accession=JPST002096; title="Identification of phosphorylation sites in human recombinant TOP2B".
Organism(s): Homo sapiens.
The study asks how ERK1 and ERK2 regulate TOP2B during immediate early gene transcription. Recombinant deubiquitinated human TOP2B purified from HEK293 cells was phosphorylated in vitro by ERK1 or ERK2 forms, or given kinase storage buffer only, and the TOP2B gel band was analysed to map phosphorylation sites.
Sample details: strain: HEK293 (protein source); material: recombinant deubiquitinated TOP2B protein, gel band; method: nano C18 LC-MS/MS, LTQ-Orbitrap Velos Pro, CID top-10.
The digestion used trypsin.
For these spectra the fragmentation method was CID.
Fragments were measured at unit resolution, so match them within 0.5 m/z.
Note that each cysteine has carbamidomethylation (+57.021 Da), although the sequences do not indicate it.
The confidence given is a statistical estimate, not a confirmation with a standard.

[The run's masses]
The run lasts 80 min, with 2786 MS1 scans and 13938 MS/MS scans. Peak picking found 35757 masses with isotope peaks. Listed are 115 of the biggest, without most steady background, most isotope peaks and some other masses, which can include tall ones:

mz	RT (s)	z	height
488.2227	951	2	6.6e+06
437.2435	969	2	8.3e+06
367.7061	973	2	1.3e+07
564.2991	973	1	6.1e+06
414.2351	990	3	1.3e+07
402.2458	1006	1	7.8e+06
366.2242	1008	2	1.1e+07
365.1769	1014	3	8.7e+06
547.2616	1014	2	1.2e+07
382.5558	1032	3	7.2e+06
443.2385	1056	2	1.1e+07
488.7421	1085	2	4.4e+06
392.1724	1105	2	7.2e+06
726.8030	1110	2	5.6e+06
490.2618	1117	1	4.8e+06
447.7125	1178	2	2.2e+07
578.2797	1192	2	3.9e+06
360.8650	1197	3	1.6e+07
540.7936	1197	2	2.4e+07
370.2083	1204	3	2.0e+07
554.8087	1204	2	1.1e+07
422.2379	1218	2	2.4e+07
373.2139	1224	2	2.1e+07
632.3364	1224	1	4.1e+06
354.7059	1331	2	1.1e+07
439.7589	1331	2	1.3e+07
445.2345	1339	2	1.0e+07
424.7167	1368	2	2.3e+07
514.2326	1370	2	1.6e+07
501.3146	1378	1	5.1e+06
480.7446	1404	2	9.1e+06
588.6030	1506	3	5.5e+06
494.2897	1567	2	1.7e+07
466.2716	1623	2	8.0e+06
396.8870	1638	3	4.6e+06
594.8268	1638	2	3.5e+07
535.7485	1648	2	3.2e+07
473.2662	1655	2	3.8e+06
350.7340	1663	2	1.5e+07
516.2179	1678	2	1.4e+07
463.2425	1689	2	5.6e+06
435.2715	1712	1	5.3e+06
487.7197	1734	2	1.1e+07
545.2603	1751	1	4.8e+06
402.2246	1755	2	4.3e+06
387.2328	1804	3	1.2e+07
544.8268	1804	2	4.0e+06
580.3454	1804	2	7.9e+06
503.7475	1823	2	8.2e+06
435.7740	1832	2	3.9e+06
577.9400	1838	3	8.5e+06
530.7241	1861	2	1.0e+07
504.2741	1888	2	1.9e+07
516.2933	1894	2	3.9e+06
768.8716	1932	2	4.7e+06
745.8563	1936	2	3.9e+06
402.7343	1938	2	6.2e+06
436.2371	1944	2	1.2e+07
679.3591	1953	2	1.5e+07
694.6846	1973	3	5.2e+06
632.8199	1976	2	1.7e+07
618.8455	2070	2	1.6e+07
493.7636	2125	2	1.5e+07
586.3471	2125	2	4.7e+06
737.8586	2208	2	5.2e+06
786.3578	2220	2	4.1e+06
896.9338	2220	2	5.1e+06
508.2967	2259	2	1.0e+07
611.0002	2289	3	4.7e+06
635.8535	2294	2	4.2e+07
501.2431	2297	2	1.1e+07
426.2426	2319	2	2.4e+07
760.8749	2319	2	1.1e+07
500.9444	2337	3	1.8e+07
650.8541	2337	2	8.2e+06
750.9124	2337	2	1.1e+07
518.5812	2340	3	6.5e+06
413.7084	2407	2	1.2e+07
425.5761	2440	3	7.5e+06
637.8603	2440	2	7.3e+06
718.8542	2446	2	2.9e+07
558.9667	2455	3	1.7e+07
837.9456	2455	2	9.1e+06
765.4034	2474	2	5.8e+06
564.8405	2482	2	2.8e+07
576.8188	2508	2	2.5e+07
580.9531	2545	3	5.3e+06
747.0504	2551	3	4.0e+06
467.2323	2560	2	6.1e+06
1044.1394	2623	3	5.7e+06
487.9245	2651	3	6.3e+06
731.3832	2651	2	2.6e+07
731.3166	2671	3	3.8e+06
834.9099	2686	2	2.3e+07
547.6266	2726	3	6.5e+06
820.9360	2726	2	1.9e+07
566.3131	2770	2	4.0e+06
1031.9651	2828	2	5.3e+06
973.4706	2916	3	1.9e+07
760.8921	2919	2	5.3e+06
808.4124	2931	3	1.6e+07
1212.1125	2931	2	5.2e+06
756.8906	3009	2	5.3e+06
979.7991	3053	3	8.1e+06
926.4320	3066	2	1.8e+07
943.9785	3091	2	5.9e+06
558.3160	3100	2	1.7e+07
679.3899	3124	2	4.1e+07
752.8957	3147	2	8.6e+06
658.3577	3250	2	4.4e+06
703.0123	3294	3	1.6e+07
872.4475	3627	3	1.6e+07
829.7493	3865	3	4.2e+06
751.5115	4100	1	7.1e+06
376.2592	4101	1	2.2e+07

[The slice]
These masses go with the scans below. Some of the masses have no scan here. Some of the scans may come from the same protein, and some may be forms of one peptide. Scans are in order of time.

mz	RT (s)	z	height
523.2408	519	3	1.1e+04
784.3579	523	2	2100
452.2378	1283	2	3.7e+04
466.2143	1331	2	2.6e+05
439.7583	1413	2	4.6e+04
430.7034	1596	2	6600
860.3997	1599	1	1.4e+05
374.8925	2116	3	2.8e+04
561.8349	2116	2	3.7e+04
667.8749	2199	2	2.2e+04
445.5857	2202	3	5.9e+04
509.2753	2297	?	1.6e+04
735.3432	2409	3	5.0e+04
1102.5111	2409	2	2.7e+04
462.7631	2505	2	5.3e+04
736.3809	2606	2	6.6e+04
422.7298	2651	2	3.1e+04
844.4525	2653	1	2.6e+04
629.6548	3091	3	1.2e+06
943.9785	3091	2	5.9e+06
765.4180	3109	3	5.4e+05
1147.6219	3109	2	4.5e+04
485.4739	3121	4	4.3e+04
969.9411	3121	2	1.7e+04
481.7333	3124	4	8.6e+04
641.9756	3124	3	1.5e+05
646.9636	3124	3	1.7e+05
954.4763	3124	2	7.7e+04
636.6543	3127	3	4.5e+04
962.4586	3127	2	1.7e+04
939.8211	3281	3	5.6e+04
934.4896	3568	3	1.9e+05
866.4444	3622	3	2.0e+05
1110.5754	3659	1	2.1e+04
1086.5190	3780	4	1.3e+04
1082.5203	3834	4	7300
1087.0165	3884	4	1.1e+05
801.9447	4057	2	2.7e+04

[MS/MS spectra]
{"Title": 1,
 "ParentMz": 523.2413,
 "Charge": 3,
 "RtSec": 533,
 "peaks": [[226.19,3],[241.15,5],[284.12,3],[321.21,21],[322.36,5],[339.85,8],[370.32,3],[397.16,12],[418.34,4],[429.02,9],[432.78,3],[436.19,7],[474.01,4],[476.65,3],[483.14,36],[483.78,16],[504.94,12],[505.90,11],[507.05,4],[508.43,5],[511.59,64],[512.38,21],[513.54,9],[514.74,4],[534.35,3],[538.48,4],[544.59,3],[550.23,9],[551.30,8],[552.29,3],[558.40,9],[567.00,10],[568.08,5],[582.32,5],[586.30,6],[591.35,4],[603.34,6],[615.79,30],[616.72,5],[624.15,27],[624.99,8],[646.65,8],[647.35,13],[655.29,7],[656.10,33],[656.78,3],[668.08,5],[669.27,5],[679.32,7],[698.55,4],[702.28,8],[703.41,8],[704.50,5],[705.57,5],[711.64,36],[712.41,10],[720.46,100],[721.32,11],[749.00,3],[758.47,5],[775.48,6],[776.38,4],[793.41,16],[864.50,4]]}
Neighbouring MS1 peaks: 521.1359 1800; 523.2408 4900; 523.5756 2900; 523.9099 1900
Peptide call: KEESETANKN(deam)DSSK
Probability: 0.95
Ion assignments: b2-NH3 241.15, y3 321.21, y7(2+) 397.16, y8(2+) 432.78, y9(2+) 483.14, b10(2+) 567.00, b5-NH3 586.30, y11(2+) 591.35, b5 603.34, b11(2+) 624.15, y12(2+) 656.10, y6 679.32, b13(2+) 711.64, y13(2+) 720.46, y7 793.41, y8 864.50

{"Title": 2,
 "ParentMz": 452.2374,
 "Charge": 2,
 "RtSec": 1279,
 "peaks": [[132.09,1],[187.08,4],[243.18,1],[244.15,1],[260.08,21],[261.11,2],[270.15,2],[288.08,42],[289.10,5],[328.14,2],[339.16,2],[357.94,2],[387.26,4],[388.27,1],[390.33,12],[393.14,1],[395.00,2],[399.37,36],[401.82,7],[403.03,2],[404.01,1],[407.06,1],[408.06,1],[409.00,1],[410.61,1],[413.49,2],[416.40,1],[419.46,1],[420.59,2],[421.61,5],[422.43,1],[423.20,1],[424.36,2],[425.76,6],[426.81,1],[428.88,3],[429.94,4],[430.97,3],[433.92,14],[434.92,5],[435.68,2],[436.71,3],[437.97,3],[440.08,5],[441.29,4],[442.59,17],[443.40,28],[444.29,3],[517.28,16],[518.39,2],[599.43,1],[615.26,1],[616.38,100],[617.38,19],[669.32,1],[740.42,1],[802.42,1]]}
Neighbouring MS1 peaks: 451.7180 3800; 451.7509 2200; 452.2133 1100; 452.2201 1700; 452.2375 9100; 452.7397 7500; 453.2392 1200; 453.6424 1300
Peptide call: TWVNNAAK
Probability: 0.99
Ion assignments: a2 260.08, b2-H2O 270.15, b2 288.08, b3 387.26, b3 iso1 388.27, y7(2+) 401.82, prec-H2O(2+) 443.40, y5 517.28, y5 iso1 518.39, y6 616.38, y6 iso1 617.38

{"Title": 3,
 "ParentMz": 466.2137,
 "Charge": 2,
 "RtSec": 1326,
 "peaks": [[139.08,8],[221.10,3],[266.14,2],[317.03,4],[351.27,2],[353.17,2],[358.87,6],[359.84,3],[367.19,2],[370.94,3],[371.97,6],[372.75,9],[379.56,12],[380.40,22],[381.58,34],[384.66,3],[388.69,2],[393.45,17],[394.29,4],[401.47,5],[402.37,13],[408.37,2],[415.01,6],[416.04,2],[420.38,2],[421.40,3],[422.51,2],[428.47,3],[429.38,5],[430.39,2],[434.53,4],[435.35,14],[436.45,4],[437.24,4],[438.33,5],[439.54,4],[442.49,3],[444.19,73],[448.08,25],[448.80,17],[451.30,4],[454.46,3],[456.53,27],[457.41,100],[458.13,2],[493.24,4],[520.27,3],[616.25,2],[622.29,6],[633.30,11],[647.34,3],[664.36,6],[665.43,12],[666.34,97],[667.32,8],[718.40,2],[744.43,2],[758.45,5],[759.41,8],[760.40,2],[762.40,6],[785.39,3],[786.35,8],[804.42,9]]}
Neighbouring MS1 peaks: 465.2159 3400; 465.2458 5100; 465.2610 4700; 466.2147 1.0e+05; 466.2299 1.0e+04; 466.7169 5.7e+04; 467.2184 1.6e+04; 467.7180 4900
Peptide call: GIPVVEHK + an iron(III) ion in place of three protons (+52.911 Da) (site open)
Probability: 0.90
Ion assignments: y2-H2O 266.14, b4 367.19, y6(2+) 381.58, b7(2+) 393.45, y3-H2O 448.08, prec-H2O(2+) 457.41, y5 664.36, b7 785.39

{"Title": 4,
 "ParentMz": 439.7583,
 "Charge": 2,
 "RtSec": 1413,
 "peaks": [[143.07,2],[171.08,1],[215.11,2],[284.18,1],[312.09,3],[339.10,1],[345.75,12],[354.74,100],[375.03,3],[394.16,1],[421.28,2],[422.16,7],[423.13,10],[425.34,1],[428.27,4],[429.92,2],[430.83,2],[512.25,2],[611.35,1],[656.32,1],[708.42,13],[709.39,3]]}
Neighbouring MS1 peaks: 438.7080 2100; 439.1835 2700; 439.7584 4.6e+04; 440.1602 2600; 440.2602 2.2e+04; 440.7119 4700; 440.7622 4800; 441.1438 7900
Peptide call: GIPVVEHK
Probability: 0.99
Ion assignments: a2 143.07, b2 171.08, y2 284.18, y6-H2O(2+) 345.75, y6(2+) 354.74, prec-H2O(2+) 430.83, y4 512.25, y6 708.42, y6 iso1 709.39

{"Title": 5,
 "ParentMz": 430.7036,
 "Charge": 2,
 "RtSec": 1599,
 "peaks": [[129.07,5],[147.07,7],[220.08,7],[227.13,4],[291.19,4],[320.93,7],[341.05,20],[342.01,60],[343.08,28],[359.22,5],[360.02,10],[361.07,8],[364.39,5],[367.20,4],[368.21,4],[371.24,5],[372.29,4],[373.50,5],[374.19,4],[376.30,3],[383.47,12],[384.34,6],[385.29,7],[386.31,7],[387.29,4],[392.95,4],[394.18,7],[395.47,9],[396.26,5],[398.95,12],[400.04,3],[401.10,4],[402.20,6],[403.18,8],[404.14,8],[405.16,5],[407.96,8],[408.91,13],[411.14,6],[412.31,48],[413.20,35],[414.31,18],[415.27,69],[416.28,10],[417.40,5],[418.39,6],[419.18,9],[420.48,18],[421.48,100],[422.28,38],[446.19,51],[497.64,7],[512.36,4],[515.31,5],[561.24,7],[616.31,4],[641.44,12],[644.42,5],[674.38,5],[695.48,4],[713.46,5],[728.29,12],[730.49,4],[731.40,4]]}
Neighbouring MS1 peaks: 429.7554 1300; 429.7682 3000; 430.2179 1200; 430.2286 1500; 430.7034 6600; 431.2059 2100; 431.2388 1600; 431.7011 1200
Peptide call: VSIDPESN
Probability: 0.98
Ion assignments: y2 220.08, b4 415.27, b4 iso1 416.28, prec-H2O(2+) 421.48, y4 446.19, b5 512.36, y5 561.24, b6 641.44, y6 674.38, b7 728.29

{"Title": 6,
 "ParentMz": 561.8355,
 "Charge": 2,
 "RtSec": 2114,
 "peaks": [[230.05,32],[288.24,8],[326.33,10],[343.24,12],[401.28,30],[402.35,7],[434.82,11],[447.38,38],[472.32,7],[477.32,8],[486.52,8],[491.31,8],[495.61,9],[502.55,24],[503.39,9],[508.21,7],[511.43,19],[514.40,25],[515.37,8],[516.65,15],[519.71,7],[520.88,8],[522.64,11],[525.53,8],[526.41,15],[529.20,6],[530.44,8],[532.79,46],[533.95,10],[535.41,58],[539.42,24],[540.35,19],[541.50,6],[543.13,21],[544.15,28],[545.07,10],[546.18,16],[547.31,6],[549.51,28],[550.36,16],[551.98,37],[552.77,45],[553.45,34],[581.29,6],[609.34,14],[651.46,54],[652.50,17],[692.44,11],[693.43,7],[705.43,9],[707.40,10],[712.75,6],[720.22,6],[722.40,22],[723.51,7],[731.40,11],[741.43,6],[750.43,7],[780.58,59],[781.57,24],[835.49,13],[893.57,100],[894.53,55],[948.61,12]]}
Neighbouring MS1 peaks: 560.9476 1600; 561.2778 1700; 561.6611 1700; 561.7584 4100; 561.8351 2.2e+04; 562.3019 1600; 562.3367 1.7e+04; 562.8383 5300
Peptide call: TQLEHILLR
Probability: 0.99
Ion assignments: b2 230.05, y2 288.24, y5(2+) or b3-NH3 326.33, b3 343.24, y3 401.28, y3 iso1 402.35, y7(2+) 447.38, b4 472.32, y8(2+) 511.43, y4 514.40, y4 iso1 515.37, prec-H2O(2+) 552.77, a5 581.29, b5 609.34, y5 651.46, y5 iso1 652.50, b6-NH3 705.43, b6 722.40, b6 iso1 723.51, y6 780.58, y6 iso1 781.57, b7 835.49, y7 893.57, y7 iso1 894.53, b8 948.61

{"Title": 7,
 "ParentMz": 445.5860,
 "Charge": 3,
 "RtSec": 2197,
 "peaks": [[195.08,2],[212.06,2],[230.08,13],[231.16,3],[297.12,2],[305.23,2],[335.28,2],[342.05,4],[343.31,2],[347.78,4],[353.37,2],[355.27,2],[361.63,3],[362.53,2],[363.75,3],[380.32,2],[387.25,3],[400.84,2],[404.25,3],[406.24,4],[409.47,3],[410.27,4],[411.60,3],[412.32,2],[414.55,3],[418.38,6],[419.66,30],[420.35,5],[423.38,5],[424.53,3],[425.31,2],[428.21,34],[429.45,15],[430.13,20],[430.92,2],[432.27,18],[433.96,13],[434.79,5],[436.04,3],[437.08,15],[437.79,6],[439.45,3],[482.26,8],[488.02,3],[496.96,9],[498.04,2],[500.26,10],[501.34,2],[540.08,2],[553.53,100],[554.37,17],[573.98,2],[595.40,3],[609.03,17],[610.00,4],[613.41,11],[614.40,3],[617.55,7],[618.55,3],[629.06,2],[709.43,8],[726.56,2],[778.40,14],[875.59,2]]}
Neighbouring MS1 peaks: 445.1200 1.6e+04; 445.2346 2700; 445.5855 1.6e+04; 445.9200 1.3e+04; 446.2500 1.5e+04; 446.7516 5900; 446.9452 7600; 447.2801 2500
Relative to scan 6, the neutral mass is about 212.08 Da heavier. The peaks in common include that scan's b2. Shifted by that mass, divided by the ion's charge: scan 6's y2 to 500.26 (y4 here), y3 to 613.41 (y5 here), y4 to 726.56 (y6 here), y7(2+) to 553.53 (y9(2+) here), y8(2+) to 617.55 (y10(2+) here).
Peptide call: TQLEHILLRPD
Probability: 0.99
Ion assignments: b2-H2O 212.06, b2 230.08, b5(2+) 305.23, b6(2+) 361.63, y3 387.25, b7(2+) 418.38, y7(2+) 432.27, y4-H2O 482.26, y8(2+) 496.96, y4 500.26, y4 iso1 501.34, y9(2+) 553.53, y5 613.41, y5 iso1 614.40, y10(2+) 617.55, y6-NH3 709.43, y6 726.56

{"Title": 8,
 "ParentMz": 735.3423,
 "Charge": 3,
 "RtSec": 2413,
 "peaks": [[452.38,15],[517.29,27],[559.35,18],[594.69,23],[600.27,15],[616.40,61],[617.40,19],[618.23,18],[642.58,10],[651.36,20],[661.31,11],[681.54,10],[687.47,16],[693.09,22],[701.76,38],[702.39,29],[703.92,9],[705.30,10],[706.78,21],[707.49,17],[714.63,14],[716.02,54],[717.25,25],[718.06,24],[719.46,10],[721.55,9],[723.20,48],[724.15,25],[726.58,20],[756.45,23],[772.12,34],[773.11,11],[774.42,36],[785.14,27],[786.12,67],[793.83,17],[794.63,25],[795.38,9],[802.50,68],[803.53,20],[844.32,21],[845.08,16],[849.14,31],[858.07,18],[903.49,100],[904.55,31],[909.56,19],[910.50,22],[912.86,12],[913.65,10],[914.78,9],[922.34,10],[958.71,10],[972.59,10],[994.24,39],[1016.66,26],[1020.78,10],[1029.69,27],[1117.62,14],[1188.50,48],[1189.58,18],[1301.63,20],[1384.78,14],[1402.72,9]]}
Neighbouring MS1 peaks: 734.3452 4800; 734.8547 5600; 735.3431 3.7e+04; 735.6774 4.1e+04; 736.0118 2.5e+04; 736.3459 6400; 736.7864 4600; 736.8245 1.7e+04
Peptide call: SGGCGAGAGVGGGN(deam)GALTWVNNAAK
Probability: 0.85
Ion assignments: y8(2+) 452.38, y5 517.29, b15(2+) 559.35, b16(2+) 594.69, b8-H2O 600.27, y6 616.40, y6 iso1 617.40, b17(2+) 651.36, y14(2+) 687.47, b18-H2O(2+) 693.09, b18(2+) 701.76, y15(2+) 716.02, b10-H2O or y16-H2O(2+) 756.45, b10 774.42, b19-H2O(2+) 786.12, y17(2+) 793.83, y7 802.50, y7 iso1 803.53, y19-H2O(2+) 849.14, y19(2+) 858.07, y8 903.49, y8 iso1 904.55, y21(2+) 922.34, b22(2+) 958.71, b23(2+) 994.24, y9 1016.66, b24(2+) 1029.69, b15 1117.62, b16 1188.50, b16 iso1 1189.58, b17 1301.63, b18 1402.72

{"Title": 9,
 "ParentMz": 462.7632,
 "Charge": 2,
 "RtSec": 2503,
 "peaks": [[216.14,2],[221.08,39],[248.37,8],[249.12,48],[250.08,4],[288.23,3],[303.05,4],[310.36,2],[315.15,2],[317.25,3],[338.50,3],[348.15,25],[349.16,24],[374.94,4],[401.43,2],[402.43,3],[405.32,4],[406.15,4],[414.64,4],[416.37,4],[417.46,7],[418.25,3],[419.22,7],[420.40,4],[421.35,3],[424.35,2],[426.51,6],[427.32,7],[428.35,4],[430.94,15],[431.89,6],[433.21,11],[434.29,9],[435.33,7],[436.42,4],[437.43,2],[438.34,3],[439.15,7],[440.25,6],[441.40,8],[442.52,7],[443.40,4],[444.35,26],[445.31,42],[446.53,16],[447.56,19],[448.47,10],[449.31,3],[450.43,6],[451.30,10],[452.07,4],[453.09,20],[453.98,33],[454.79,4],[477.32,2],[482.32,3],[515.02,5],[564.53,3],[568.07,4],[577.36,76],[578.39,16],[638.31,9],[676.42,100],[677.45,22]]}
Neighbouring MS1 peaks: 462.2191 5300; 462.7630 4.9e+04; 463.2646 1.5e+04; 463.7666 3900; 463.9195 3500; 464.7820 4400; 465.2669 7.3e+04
Peptide call: TFVPGLYK
Probability: 0.80
Ion assignments: a2 221.08, b2 249.12, b3 348.15, b4-H2O 427.32, b4 445.31, prec-H2O(2+) 453.98, y5 577.36, y5 iso1 578.39, y6 676.42, y6 iso1 677.45

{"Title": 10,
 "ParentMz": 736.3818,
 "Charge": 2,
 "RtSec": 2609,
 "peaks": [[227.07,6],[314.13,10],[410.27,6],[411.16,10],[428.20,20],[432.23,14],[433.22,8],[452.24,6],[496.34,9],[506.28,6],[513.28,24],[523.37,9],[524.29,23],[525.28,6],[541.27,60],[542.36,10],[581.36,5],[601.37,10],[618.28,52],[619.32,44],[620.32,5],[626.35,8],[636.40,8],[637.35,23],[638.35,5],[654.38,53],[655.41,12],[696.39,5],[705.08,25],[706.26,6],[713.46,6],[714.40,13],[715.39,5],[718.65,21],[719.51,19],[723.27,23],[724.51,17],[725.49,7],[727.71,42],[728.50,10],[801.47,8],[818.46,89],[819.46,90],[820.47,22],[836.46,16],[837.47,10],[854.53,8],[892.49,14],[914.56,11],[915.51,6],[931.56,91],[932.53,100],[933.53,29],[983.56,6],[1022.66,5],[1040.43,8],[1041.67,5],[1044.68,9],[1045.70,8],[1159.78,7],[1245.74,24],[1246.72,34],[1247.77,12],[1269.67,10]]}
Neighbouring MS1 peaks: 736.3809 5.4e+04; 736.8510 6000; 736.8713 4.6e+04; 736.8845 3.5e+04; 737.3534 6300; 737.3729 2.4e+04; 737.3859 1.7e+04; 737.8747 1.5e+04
Peptide call: PESNIISIWNNGK
Probability: 0.99
Ion assignments: b2 227.07, b3 314.13, b4-H2O 410.27, b4-NH3 411.16, b4 428.20, y4 432.23, a5 513.28, b5-NH3 524.29, b5-NH3 iso1 525.28, b5 541.27, b5 iso1 542.36, y5-NH3 601.37, y5 618.28, a6 626.35, b6-H2O 636.40, b6-NH3 637.35, b6-NH3 iso1 638.35, b6 654.38, b6 iso1 655.41, y6-NH3 714.40, y6-NH3 iso1 715.39, prec-H2O(2+) 727.71, y7-NH3 801.47, y7 818.46, b8-H2O 836.46, b8 854.53, y8-NH3 914.56, y8-NH3 iso1 915.51, y8 931.56, b9-H2O 1022.66, b9 1040.43, y9 1044.68, y11 1245.74

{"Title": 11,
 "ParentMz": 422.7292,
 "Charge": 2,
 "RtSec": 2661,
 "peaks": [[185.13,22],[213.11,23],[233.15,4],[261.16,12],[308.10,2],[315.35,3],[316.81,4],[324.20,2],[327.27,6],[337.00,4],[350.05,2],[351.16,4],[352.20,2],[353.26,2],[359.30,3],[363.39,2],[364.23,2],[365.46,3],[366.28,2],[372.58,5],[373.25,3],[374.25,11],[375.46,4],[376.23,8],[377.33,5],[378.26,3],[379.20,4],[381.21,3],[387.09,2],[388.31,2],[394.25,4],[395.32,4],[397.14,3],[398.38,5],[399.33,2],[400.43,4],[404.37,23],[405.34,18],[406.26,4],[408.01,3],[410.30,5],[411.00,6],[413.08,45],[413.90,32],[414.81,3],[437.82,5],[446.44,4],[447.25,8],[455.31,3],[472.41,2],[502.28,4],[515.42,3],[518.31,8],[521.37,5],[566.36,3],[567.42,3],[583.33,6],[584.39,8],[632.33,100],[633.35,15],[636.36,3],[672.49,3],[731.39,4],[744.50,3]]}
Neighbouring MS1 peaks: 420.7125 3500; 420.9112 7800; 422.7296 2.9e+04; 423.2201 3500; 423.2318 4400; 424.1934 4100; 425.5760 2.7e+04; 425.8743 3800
Peptide call: LVNAADNK
Probability: 0.99
Ion assignments: a2 185.13, b2 213.11, y2 261.16, b3 327.27, y3 376.23, b4-NH3 381.21, b4 398.38, y4 447.25, y5 518.31, b6-H2O 566.36, b6 584.39, y6 632.33, y6 iso1 633.35, y7 731.39

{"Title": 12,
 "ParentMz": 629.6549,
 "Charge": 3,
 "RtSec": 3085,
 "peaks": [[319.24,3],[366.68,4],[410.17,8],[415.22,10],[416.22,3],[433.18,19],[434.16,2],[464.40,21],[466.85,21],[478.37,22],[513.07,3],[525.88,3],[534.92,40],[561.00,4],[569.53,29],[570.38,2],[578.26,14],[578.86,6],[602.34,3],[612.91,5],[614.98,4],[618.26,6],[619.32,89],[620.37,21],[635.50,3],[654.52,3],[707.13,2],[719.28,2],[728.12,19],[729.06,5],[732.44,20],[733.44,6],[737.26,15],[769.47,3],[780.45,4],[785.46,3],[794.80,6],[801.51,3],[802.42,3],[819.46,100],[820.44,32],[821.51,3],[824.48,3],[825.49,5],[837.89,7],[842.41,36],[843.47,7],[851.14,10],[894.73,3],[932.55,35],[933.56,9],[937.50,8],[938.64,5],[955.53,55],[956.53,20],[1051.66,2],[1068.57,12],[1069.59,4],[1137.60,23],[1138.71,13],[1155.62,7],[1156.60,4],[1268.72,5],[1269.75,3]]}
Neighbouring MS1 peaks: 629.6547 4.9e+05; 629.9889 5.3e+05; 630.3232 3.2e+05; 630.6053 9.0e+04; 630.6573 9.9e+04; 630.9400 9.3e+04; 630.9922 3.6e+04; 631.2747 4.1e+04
Peptide call: VSIDPESNIISIWNN(deam)GK
Probability: 0.85
Competing matches: VSIDPESNIISIWN(deam)NGK - 0.10
Ion assignments for the leading candidate: y3 319.24, y6(2+) 366.68, y7(2+) 410.17, b4 415.22, y4 433.18, y4 iso1 434.16, y8(2+) 466.85, b9(2+) 478.37, b10-H2O(2+) 525.88, b10(2+) 534.92, b11-H2O(2+) 569.53, b11(2+) 578.26, y5-NH3 602.34, y5 619.32, y5 iso1 620.37, b13(2+) or y13-H2O(2+) 728.12, y6 732.44, y6 iso1 733.44, y13(2+) 737.26, y7-H2O 801.51, y7 819.46, y7 iso1 820.44, b8-H2O 824.48, b8 or b15(2+) 842.41, y15(2+) 851.14, y8 932.55, y8 iso1 933.56, b9-H2O 937.50, b9-H2O iso1 938.64, b9 955.53, b9 iso1 956.53, b10 1068.57, b10 iso1 1069.59, b11-H2O 1137.60, b11-H2O iso1 1138.71, b11 1155.62, b11 iso1 1156.60, b12 1268.72, b12 iso1 1269.75

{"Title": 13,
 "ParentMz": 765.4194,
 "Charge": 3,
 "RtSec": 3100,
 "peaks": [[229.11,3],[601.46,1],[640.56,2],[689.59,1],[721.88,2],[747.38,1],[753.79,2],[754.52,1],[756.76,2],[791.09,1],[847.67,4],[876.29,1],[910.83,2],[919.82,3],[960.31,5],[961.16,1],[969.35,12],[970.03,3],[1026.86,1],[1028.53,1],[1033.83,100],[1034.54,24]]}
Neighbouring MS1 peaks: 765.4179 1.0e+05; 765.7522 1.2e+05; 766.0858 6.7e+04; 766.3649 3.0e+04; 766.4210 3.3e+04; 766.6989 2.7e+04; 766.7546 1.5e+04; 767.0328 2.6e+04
Peptide call: TQLEHILLRPDTYIGSVEPL
Probability: 0.90
Ion assignments: y2 229.11, b14(2+) 847.67, b16(2+) 919.82, b17(2+) 969.35, b18(2+) 1033.83

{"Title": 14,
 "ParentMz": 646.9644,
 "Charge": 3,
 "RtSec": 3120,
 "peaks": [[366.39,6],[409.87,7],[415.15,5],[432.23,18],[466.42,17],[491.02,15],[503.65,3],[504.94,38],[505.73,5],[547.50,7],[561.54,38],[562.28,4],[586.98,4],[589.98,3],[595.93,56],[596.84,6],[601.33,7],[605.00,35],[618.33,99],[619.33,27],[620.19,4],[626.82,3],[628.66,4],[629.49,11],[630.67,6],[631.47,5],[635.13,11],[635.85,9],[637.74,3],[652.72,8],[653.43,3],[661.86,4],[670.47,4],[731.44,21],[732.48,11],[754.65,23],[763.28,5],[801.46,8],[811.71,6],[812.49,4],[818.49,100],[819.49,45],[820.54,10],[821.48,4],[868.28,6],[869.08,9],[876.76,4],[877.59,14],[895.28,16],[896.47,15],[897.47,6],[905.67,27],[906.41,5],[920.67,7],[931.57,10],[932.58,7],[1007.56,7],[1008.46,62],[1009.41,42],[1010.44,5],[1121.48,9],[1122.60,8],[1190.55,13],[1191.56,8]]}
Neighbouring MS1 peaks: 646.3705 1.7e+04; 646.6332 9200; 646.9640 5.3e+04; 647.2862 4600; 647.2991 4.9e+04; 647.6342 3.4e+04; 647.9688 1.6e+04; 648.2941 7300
Relative to scan 12, this peptide measures about 51.93 Da heavier. The peaks in common include that scan's y6(2+), y7(2+) and y8(2+).
Peptide call: VSIDPESNIISIWNNGK, carrying an iron(III) ion in place of three protons (+52.911 Da) at an undetermined site
Probability: 0.90
Ion assignments: y6(2+) 366.39, y7(2+) 409.87, y4 432.23, y8(2+) 466.42, b9(2+) 504.94, b10(2+) 561.54, b11-H2O(2+) 595.93, y5-NH3 601.33, b11(2+) 605.00, y5 618.33, y5 iso1 619.33, y6 731.44, y6 iso1 732.48, b13(2+) 754.65, b7-H2O 763.28, y7-NH3 801.46, y7 818.49, y7 iso1 819.49, b8 895.28, y16(2+) 920.67, y8 931.57, y8 iso1 932.58, b9 1008.46, b9 iso1 1009.41, b10 1121.48, b10 iso1 1122.60, b11-H2O 1190.55

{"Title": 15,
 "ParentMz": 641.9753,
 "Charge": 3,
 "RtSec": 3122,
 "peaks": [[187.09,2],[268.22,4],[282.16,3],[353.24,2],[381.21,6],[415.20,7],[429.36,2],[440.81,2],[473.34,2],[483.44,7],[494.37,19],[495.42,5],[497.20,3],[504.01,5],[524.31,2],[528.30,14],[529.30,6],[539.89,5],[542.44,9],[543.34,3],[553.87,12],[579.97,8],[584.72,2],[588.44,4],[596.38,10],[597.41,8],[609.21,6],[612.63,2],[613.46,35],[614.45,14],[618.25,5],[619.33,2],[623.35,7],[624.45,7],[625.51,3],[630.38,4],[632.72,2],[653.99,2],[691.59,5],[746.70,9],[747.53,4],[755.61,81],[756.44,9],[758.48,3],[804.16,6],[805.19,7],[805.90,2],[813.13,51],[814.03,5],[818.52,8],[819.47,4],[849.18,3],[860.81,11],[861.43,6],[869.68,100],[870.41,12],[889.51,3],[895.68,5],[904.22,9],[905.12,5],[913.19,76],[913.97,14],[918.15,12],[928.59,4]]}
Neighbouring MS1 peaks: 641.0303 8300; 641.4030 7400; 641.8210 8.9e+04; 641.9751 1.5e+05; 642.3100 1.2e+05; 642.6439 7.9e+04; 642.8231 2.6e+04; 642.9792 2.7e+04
Compared with scan 14, this peptide measures about 14.97 Da lighter. Shared peaks include that scan's y5 and y7. Moved by the same mass, divided by the ion's charge: scan 14's b10(2+) to 553.87, y16(2+) to 913.19.
Peptide call: VSIDPESNIISIWNNGK plus a calcium ion in place of two protons (+37.947 Da), site not determined
Probability: 0.90
Ion assignments: b3-H2O 282.16, b5-H2O 494.37, b5-H2O iso1 495.42, b10(2+) 553.87, y10(2+) 579.97, y5 618.25, y5 iso1 619.33, y11(2+) 623.35, y13(2+) 755.61, y14(2+) 813.13, y7 818.52, y7 iso1 819.47, y15(2+) 869.68, y16(2+) 913.19

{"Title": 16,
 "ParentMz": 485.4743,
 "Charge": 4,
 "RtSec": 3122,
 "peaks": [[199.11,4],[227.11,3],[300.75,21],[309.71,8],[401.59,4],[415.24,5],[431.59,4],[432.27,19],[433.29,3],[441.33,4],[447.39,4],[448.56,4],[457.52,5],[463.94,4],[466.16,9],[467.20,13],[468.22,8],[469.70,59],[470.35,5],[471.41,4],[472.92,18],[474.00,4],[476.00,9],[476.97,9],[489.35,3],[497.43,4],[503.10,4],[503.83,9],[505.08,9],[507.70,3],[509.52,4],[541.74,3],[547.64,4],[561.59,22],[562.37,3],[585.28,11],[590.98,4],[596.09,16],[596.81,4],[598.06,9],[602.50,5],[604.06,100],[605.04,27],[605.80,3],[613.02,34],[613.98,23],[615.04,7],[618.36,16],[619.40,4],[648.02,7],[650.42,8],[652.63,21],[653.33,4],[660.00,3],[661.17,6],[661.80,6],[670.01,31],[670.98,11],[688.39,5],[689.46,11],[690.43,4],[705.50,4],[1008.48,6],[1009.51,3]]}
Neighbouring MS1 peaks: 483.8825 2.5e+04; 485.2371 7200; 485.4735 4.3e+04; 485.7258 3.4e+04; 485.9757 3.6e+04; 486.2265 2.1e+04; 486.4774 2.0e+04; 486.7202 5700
Peptide call: VSIDPESNIISIWNNGK with an iron(III) ion in place of three protons (+52.911 Da); the site is not settled
Probability: 0.40
Ion assignments: y4-NH3 415.24, y4 432.27, y4 iso1 433.29, y8(2+) 466.16, b9(2+) 505.08, b10(2+) 561.59, y5 618.36, y5 iso1 619.40, b9 1008.48, b9 iso1 1009.51

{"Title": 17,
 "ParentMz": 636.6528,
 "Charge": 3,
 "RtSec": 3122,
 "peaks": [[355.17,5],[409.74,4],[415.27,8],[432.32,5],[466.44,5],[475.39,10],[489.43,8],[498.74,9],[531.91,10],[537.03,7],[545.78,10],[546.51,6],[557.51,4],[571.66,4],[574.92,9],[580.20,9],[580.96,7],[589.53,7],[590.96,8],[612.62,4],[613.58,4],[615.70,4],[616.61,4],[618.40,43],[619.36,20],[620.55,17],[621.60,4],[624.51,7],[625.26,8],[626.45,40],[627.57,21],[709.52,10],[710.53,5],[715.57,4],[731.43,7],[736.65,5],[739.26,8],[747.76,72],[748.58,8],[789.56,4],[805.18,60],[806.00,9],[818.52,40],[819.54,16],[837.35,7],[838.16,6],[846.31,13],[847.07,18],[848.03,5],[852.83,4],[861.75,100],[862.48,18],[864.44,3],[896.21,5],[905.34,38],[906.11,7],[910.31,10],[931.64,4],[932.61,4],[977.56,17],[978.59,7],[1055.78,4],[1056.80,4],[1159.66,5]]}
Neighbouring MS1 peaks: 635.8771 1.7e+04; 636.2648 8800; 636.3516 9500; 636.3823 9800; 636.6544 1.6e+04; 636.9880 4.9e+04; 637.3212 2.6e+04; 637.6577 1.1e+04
Compared with scan 15, this peptide measures about 15.97 Da lighter. Recurring here: scan 15's y5, y7 and y10(2+). Moved by the same mass, divided by the ion's charge: that scan's b10(2+) to 545.78, y13(2+) to 747.76, y14(2+) to 805.18, y15(2+) to 861.75, y16(2+) to 905.34.
Peptide call: VSIDPESNIISIWNNGK plus a sodium ion in place of a proton (+21.982 Da), site not determined
Probability: 0.90
Ion assignments: y4 432.32, y8(2+) 466.44, b9(2+) 489.43, b10(2+) 545.78, y10(2+) 580.20, b11(2+) 589.53, y5 618.40, y5 iso1 619.36, y6 731.43, b13(2+) 739.26, y13(2+) 747.76, y14(2+) 805.18, y7 818.52, y7 iso1 819.54, y15(2+) 861.75, b8 864.44, y16(2+) 905.34, y8 931.64, b9 977.56, b9 iso1 978.59, b11-H2O 1159.66

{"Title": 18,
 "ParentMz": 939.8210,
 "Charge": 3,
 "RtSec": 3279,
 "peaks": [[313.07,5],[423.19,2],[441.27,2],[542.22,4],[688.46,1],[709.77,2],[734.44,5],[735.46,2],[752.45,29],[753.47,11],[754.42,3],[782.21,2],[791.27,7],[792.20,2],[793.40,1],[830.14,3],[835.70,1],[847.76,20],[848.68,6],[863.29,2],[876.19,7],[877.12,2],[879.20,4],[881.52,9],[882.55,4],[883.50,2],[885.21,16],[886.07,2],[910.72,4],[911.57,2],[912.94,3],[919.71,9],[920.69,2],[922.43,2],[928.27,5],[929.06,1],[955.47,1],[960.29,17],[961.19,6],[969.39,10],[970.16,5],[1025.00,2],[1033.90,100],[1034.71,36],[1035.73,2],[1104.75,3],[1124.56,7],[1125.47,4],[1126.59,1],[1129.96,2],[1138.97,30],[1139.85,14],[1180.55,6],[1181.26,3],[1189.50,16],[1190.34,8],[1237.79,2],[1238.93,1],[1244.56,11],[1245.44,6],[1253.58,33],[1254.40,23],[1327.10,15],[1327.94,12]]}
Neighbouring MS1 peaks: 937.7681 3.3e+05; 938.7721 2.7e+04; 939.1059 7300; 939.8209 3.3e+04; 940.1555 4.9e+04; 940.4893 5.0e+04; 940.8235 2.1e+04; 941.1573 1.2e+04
Against scan 13, the neutral mass is about 523.20 Da heavier. Recurring here: scan 13's b14(2+), b16(2+), b17(2+) and b18(2+). Shifted by that mass: that scan's y2 to 752.45 (y6 here).
Peptide call: TQLEHILLRPDTYIGSVEPLTQFM(ox)
Probability: 0.99
Ion assignments: y2 313.07, y4 542.22, b12(2+) 709.77, y6-H2O 734.44, y6 752.45, y6 iso1 753.47, b13(2+) 791.27, b14(2+) 847.76, b15(2+) 876.19, y7 881.52, y7 iso1 882.55, b23(3+) 885.21, b16-H2O(2+) 910.72, b16(2+) 919.71, b17-H2O(2+) 960.29, b17(2+) 969.39, b18(2+) 1033.90, b9 1104.75, y10 1124.56, y10 iso1 1125.47, b20(2+) 1138.97, b21(2+) 1189.50, b22(2+) 1253.58, b23(2+) 1327.10

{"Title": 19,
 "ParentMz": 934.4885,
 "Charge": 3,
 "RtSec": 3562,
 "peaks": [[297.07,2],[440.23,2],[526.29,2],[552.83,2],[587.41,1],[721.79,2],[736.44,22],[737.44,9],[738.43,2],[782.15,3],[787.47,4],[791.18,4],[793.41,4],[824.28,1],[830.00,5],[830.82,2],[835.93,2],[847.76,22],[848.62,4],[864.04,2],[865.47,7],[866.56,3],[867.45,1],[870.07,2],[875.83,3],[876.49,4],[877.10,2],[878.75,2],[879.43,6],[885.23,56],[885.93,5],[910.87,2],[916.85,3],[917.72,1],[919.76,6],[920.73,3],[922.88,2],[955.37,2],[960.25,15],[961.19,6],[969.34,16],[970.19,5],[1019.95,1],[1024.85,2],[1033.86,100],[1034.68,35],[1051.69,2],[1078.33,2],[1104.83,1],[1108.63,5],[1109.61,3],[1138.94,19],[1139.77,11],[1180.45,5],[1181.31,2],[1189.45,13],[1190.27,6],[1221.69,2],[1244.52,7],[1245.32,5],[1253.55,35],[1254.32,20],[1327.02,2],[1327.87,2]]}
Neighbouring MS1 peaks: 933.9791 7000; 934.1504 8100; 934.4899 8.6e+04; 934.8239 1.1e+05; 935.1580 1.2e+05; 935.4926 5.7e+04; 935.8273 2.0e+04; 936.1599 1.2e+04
Relative to scan 18, the neutral mass is about 16.00 Da lighter. Shared peaks include that scan's b16(2+), b17(2+), b18(2+), b20(2+), b21(2+), b22(2+), b23(2+) and b23(3+). Shifted by that mass: that scan's y6 to 736.44, y7 to 865.47, y10 to 1108.63.
Peptide call: TQLEHILLRPDTYIGSVEPLTQFM
Probability: 0.99
Ion assignments: y6 736.44, y6 iso1 737.44, b13-H2O(2+) 782.15, b13(2+) 791.18, b14(2+) 847.76, y7 865.47, y7 iso1 866.56, b23(3+) 885.23, b16(2+) 919.76, b17-H2O(2+) 960.25, b17(2+) 969.34, b18(2+) 1033.86, y10 1108.63, y10 iso1 1109.61, b20(2+) 1138.94, b21(2+) 1189.45, y11 1221.69, b22(2+) 1253.55, b23(2+) 1327.02

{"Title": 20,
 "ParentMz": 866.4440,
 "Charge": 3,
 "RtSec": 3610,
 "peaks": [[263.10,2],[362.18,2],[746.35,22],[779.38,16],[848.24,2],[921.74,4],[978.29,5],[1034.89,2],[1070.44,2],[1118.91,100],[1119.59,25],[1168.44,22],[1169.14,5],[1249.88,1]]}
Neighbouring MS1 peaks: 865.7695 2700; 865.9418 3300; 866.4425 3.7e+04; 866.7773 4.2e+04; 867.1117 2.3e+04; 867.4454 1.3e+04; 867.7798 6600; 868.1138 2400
Peptide call: VYVPALIFGQLLT(-h2o)SSNYDDDEKK
Probability: 0.10
Competing matches: VYVPALIFGQLLTSSNYD(-h2o)DDEKK - 0.05; VYVPALIFGQLLTSSNYDD(-h2o)DEKK - 0.05; VYVPALIFGQLLTSSNYDDD(-h2o)EKK - 0.05
Ion assignments for the leading candidate: b2 263.10, b3 362.18, y20(3+) or y13-H2O(2+) 746.35, y21(3+) 779.38, y15(2+) 848.24, y16(2+) 921.74, y17(2+) 978.29, y18(2+) 1034.89, y20(2+) 1118.91, y21(2+) 1168.44

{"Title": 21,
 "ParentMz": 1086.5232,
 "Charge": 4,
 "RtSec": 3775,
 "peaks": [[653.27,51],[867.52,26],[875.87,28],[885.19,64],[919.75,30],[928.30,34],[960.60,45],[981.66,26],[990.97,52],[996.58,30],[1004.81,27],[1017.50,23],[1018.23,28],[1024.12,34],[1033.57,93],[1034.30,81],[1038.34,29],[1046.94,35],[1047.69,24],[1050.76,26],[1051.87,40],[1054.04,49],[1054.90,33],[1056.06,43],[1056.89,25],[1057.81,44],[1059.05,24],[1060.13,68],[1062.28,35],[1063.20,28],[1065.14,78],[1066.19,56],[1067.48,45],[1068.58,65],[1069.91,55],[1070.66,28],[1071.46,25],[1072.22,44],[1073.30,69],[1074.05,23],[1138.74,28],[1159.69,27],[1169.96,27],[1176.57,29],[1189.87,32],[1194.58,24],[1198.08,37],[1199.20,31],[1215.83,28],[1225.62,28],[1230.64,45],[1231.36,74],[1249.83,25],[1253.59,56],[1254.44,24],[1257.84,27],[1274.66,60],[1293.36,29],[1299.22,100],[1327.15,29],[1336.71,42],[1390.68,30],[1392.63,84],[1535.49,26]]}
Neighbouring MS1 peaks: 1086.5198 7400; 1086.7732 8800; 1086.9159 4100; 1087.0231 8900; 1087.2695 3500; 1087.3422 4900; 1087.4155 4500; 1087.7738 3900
Peptide call: TQLEHILLRPDTYIGSVEPLTQ(deam)FMWVYDEDVGM(ox)NCR
Probability: 0.45
Competing matches: TQLEHILLRPDTYIGSVEPLTQFMWVYDEDVGM(ox)NCR with an M+1 precursor - 0.25; TQ(deam)LEHILLRPDTYIGSVEPLTQFMWVYDEDVGM(ox)NCR - 0.20
Ion assignments for the leading candidate: y5 653.27, y7 867.52, b15(2+) 875.87, b16(2+) or y14(2+) 919.75, b25(3+) 990.97, y8 996.58, b26(3+) 1024.12, b18(2+) 1033.57, b20(2+) 1138.74, b29(3+) 1159.69, b30(3+) 1198.08, y20(2+) or b22(2+) 1253.59, y10 1274.66, b33(3+) 1299.22, b23(2+) 1327.15, b24(2+) 1392.63, b26(2+) 1535.49

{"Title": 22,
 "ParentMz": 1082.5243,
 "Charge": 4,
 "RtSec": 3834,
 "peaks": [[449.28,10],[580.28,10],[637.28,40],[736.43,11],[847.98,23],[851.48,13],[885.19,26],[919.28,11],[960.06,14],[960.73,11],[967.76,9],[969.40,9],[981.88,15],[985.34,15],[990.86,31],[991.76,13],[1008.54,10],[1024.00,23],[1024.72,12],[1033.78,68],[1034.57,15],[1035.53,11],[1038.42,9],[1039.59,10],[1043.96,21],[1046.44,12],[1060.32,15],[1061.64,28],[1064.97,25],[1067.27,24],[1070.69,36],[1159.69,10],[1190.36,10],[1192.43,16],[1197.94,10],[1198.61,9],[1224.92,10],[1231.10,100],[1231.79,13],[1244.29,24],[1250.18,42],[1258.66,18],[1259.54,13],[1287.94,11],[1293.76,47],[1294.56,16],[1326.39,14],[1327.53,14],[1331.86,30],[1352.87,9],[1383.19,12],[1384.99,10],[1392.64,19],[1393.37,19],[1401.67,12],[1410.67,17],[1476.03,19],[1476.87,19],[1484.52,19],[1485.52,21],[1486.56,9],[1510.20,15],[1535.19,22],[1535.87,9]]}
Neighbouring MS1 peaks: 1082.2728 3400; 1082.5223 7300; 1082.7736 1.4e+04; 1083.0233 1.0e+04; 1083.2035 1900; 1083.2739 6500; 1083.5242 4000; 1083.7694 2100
Peptide call: TQLEHILLRPDTYIGSVEPLTQFMWVYDEDVGMNCR with an M+1 precursor
Probability: 0.55
Competing matches: TQ(deam)LEHILLRPDTYIGSVEPLTQFMWVYDEDVGMNCR - 0.25
Ion assignments for the leading candidate: y3 449.28, y4 580.28, y5 637.28, y6 736.43, y7 851.48, b25(3+) 990.86, b18-H2O(2+) 1024.72, b18(2+) 1033.78, b31(3+) 1231.10, y10 1258.66, y10 iso1 1259.54, b33(3+) 1293.76, b35(3+) 1384.99, b24(2+) 1392.64, b25(2+) 1485.52, b26(2+) 1535.19

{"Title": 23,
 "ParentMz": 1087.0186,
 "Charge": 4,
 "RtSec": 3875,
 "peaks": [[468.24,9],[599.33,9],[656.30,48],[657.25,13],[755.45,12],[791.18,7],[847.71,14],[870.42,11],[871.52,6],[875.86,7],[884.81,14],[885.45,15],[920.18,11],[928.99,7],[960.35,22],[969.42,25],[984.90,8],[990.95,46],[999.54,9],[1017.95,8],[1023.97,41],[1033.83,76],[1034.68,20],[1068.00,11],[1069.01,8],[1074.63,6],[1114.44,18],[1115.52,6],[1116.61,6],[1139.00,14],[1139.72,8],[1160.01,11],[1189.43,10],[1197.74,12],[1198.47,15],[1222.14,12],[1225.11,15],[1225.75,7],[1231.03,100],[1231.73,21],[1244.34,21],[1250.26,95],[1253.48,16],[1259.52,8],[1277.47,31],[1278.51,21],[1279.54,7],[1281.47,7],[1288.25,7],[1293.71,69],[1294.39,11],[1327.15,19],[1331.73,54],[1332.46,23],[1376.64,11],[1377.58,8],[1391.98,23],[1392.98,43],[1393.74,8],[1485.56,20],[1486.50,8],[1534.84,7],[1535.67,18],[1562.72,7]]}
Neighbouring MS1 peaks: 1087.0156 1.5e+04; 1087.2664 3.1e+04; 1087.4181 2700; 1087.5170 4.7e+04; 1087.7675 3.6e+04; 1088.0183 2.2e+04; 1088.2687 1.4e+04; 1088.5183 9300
Peptide call: unidentified

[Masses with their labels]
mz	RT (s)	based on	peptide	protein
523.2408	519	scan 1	KEESETANKN(deam)DSSK	TOP2B
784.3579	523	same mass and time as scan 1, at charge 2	KEESETANKN(deam)DSSK	TOP2B
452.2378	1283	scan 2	TWVNNAAK	a variant or close relative of TOP2B
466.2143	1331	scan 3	GIPVVEHK plus an iron(III) ion in place of three protons (+52.911 Da), site not determined	TOP2B (or a close relative)
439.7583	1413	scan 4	GIPVVEHK	TOP2B (or a close relative)
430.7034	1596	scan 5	VSIDPESN	TOP2B
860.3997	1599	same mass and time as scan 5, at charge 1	VSIDPESN	TOP2B
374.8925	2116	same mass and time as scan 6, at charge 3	TQLEHILLR	TOP2B (or a close relative)
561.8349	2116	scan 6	TQLEHILLR	TOP2B (or a close relative)
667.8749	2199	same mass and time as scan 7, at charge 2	TQLEHILLRPD	TOP2B (or a close relative)
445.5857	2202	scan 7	TQLEHILLRPD	TOP2B (or a close relative)
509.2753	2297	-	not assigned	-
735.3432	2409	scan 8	SGGCGAGAGVGGGN(deam)GALTWVNNAAK	a variant or close relative of TOP2B
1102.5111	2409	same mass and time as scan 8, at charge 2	SGGCGAGAGVGGGN(deam)GALTWVNNAAK	a variant or close relative of TOP2B
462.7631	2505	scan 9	TFVPGLYK (uncertain)	TOP2B (or a close relative), if the peptide is right
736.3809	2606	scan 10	PESNIISIWNNGK	TOP2B
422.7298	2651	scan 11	LVNAADNK	TOP2B (or a close relative)
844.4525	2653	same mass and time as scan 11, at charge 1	LVNAADNK	TOP2B (or a close relative)
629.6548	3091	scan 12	VSIDPESNIISIWNN(deam)GK (site uncertain)	TOP2B
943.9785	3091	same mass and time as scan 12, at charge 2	VSIDPESNIISIWNN(deam)GK (site uncertain)	TOP2B
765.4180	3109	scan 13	TQLEHILLRPDTYIGSVEPL	TOP2B
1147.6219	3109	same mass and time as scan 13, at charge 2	TQLEHILLRPDTYIGSVEPL	TOP2B
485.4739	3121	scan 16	VSIDPESNIISIWNNGK + an iron(III) ion in place of three protons (+52.911 Da) (site open) (only a guess)	TOP2B, if the peptide is right
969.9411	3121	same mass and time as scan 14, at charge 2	VSIDPESNIISIWNNGK + an iron(III) ion in place of three protons (+52.911 Da) (site open)	TOP2B
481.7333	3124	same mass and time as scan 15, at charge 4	VSIDPESNIISIWNNGK and a calcium ion in place of two protons (+37.947 Da), position not fixed by the fragments	TOP2B
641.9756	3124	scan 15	VSIDPESNIISIWNNGK plus a calcium ion in place of two protons (+37.947 Da), site not determined	TOP2B
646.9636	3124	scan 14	VSIDPESNIISIWNNGK and an iron(III) ion in place of three protons (+52.911 Da), position not fixed by the fragments	TOP2B
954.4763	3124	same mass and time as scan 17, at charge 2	VSIDPESNIISIWNNGK and a sodium ion in place of a proton (+21.982 Da), position not fixed by the fragments	TOP2B
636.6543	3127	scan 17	VSIDPESNIISIWNNGK with a sodium ion in place of a proton (+21.982 Da); the site is not settled	TOP2B
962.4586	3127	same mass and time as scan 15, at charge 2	VSIDPESNIISIWNNGK, carrying a calcium ion in place of two protons (+37.947 Da) at an undetermined site	TOP2B
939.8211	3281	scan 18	TQLEHILLRPDTYIGSVEPLTQFM(ox)	TOP2B
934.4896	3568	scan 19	TQLEHILLRPDTYIGSVEPLTQFM	TOP2B
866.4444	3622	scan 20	VYVPALIFGQLLT(-h2o)SSNYDDDEKK (only a guess)	TOP2B, if the peptide is right
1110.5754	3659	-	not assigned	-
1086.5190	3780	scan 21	TQLEHILLRPDTYIGSVEPLTQ(deam)FMWVYDEDVGM(ox)NCR (uncertain)	TOP2B
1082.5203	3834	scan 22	TQLEHILLRPDTYIGSVEPLTQFMWVYDEDVGMNCR with an M+1 precursor (uncertain)	TOP2B, if the peptide is right
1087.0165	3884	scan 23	not assigned	-
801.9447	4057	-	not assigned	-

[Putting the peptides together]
- Scans 1, 2, 3, 4, 5, 6, 7, 8, 10, 11, 12, 13, 14, 15, 17, 18, 19 and 21: 13 peptides of DNA topoisomerase 2-beta (TOP2B, Q02880) or of its close relatives. Scans 9, 16, 20 and 22 may belong here too.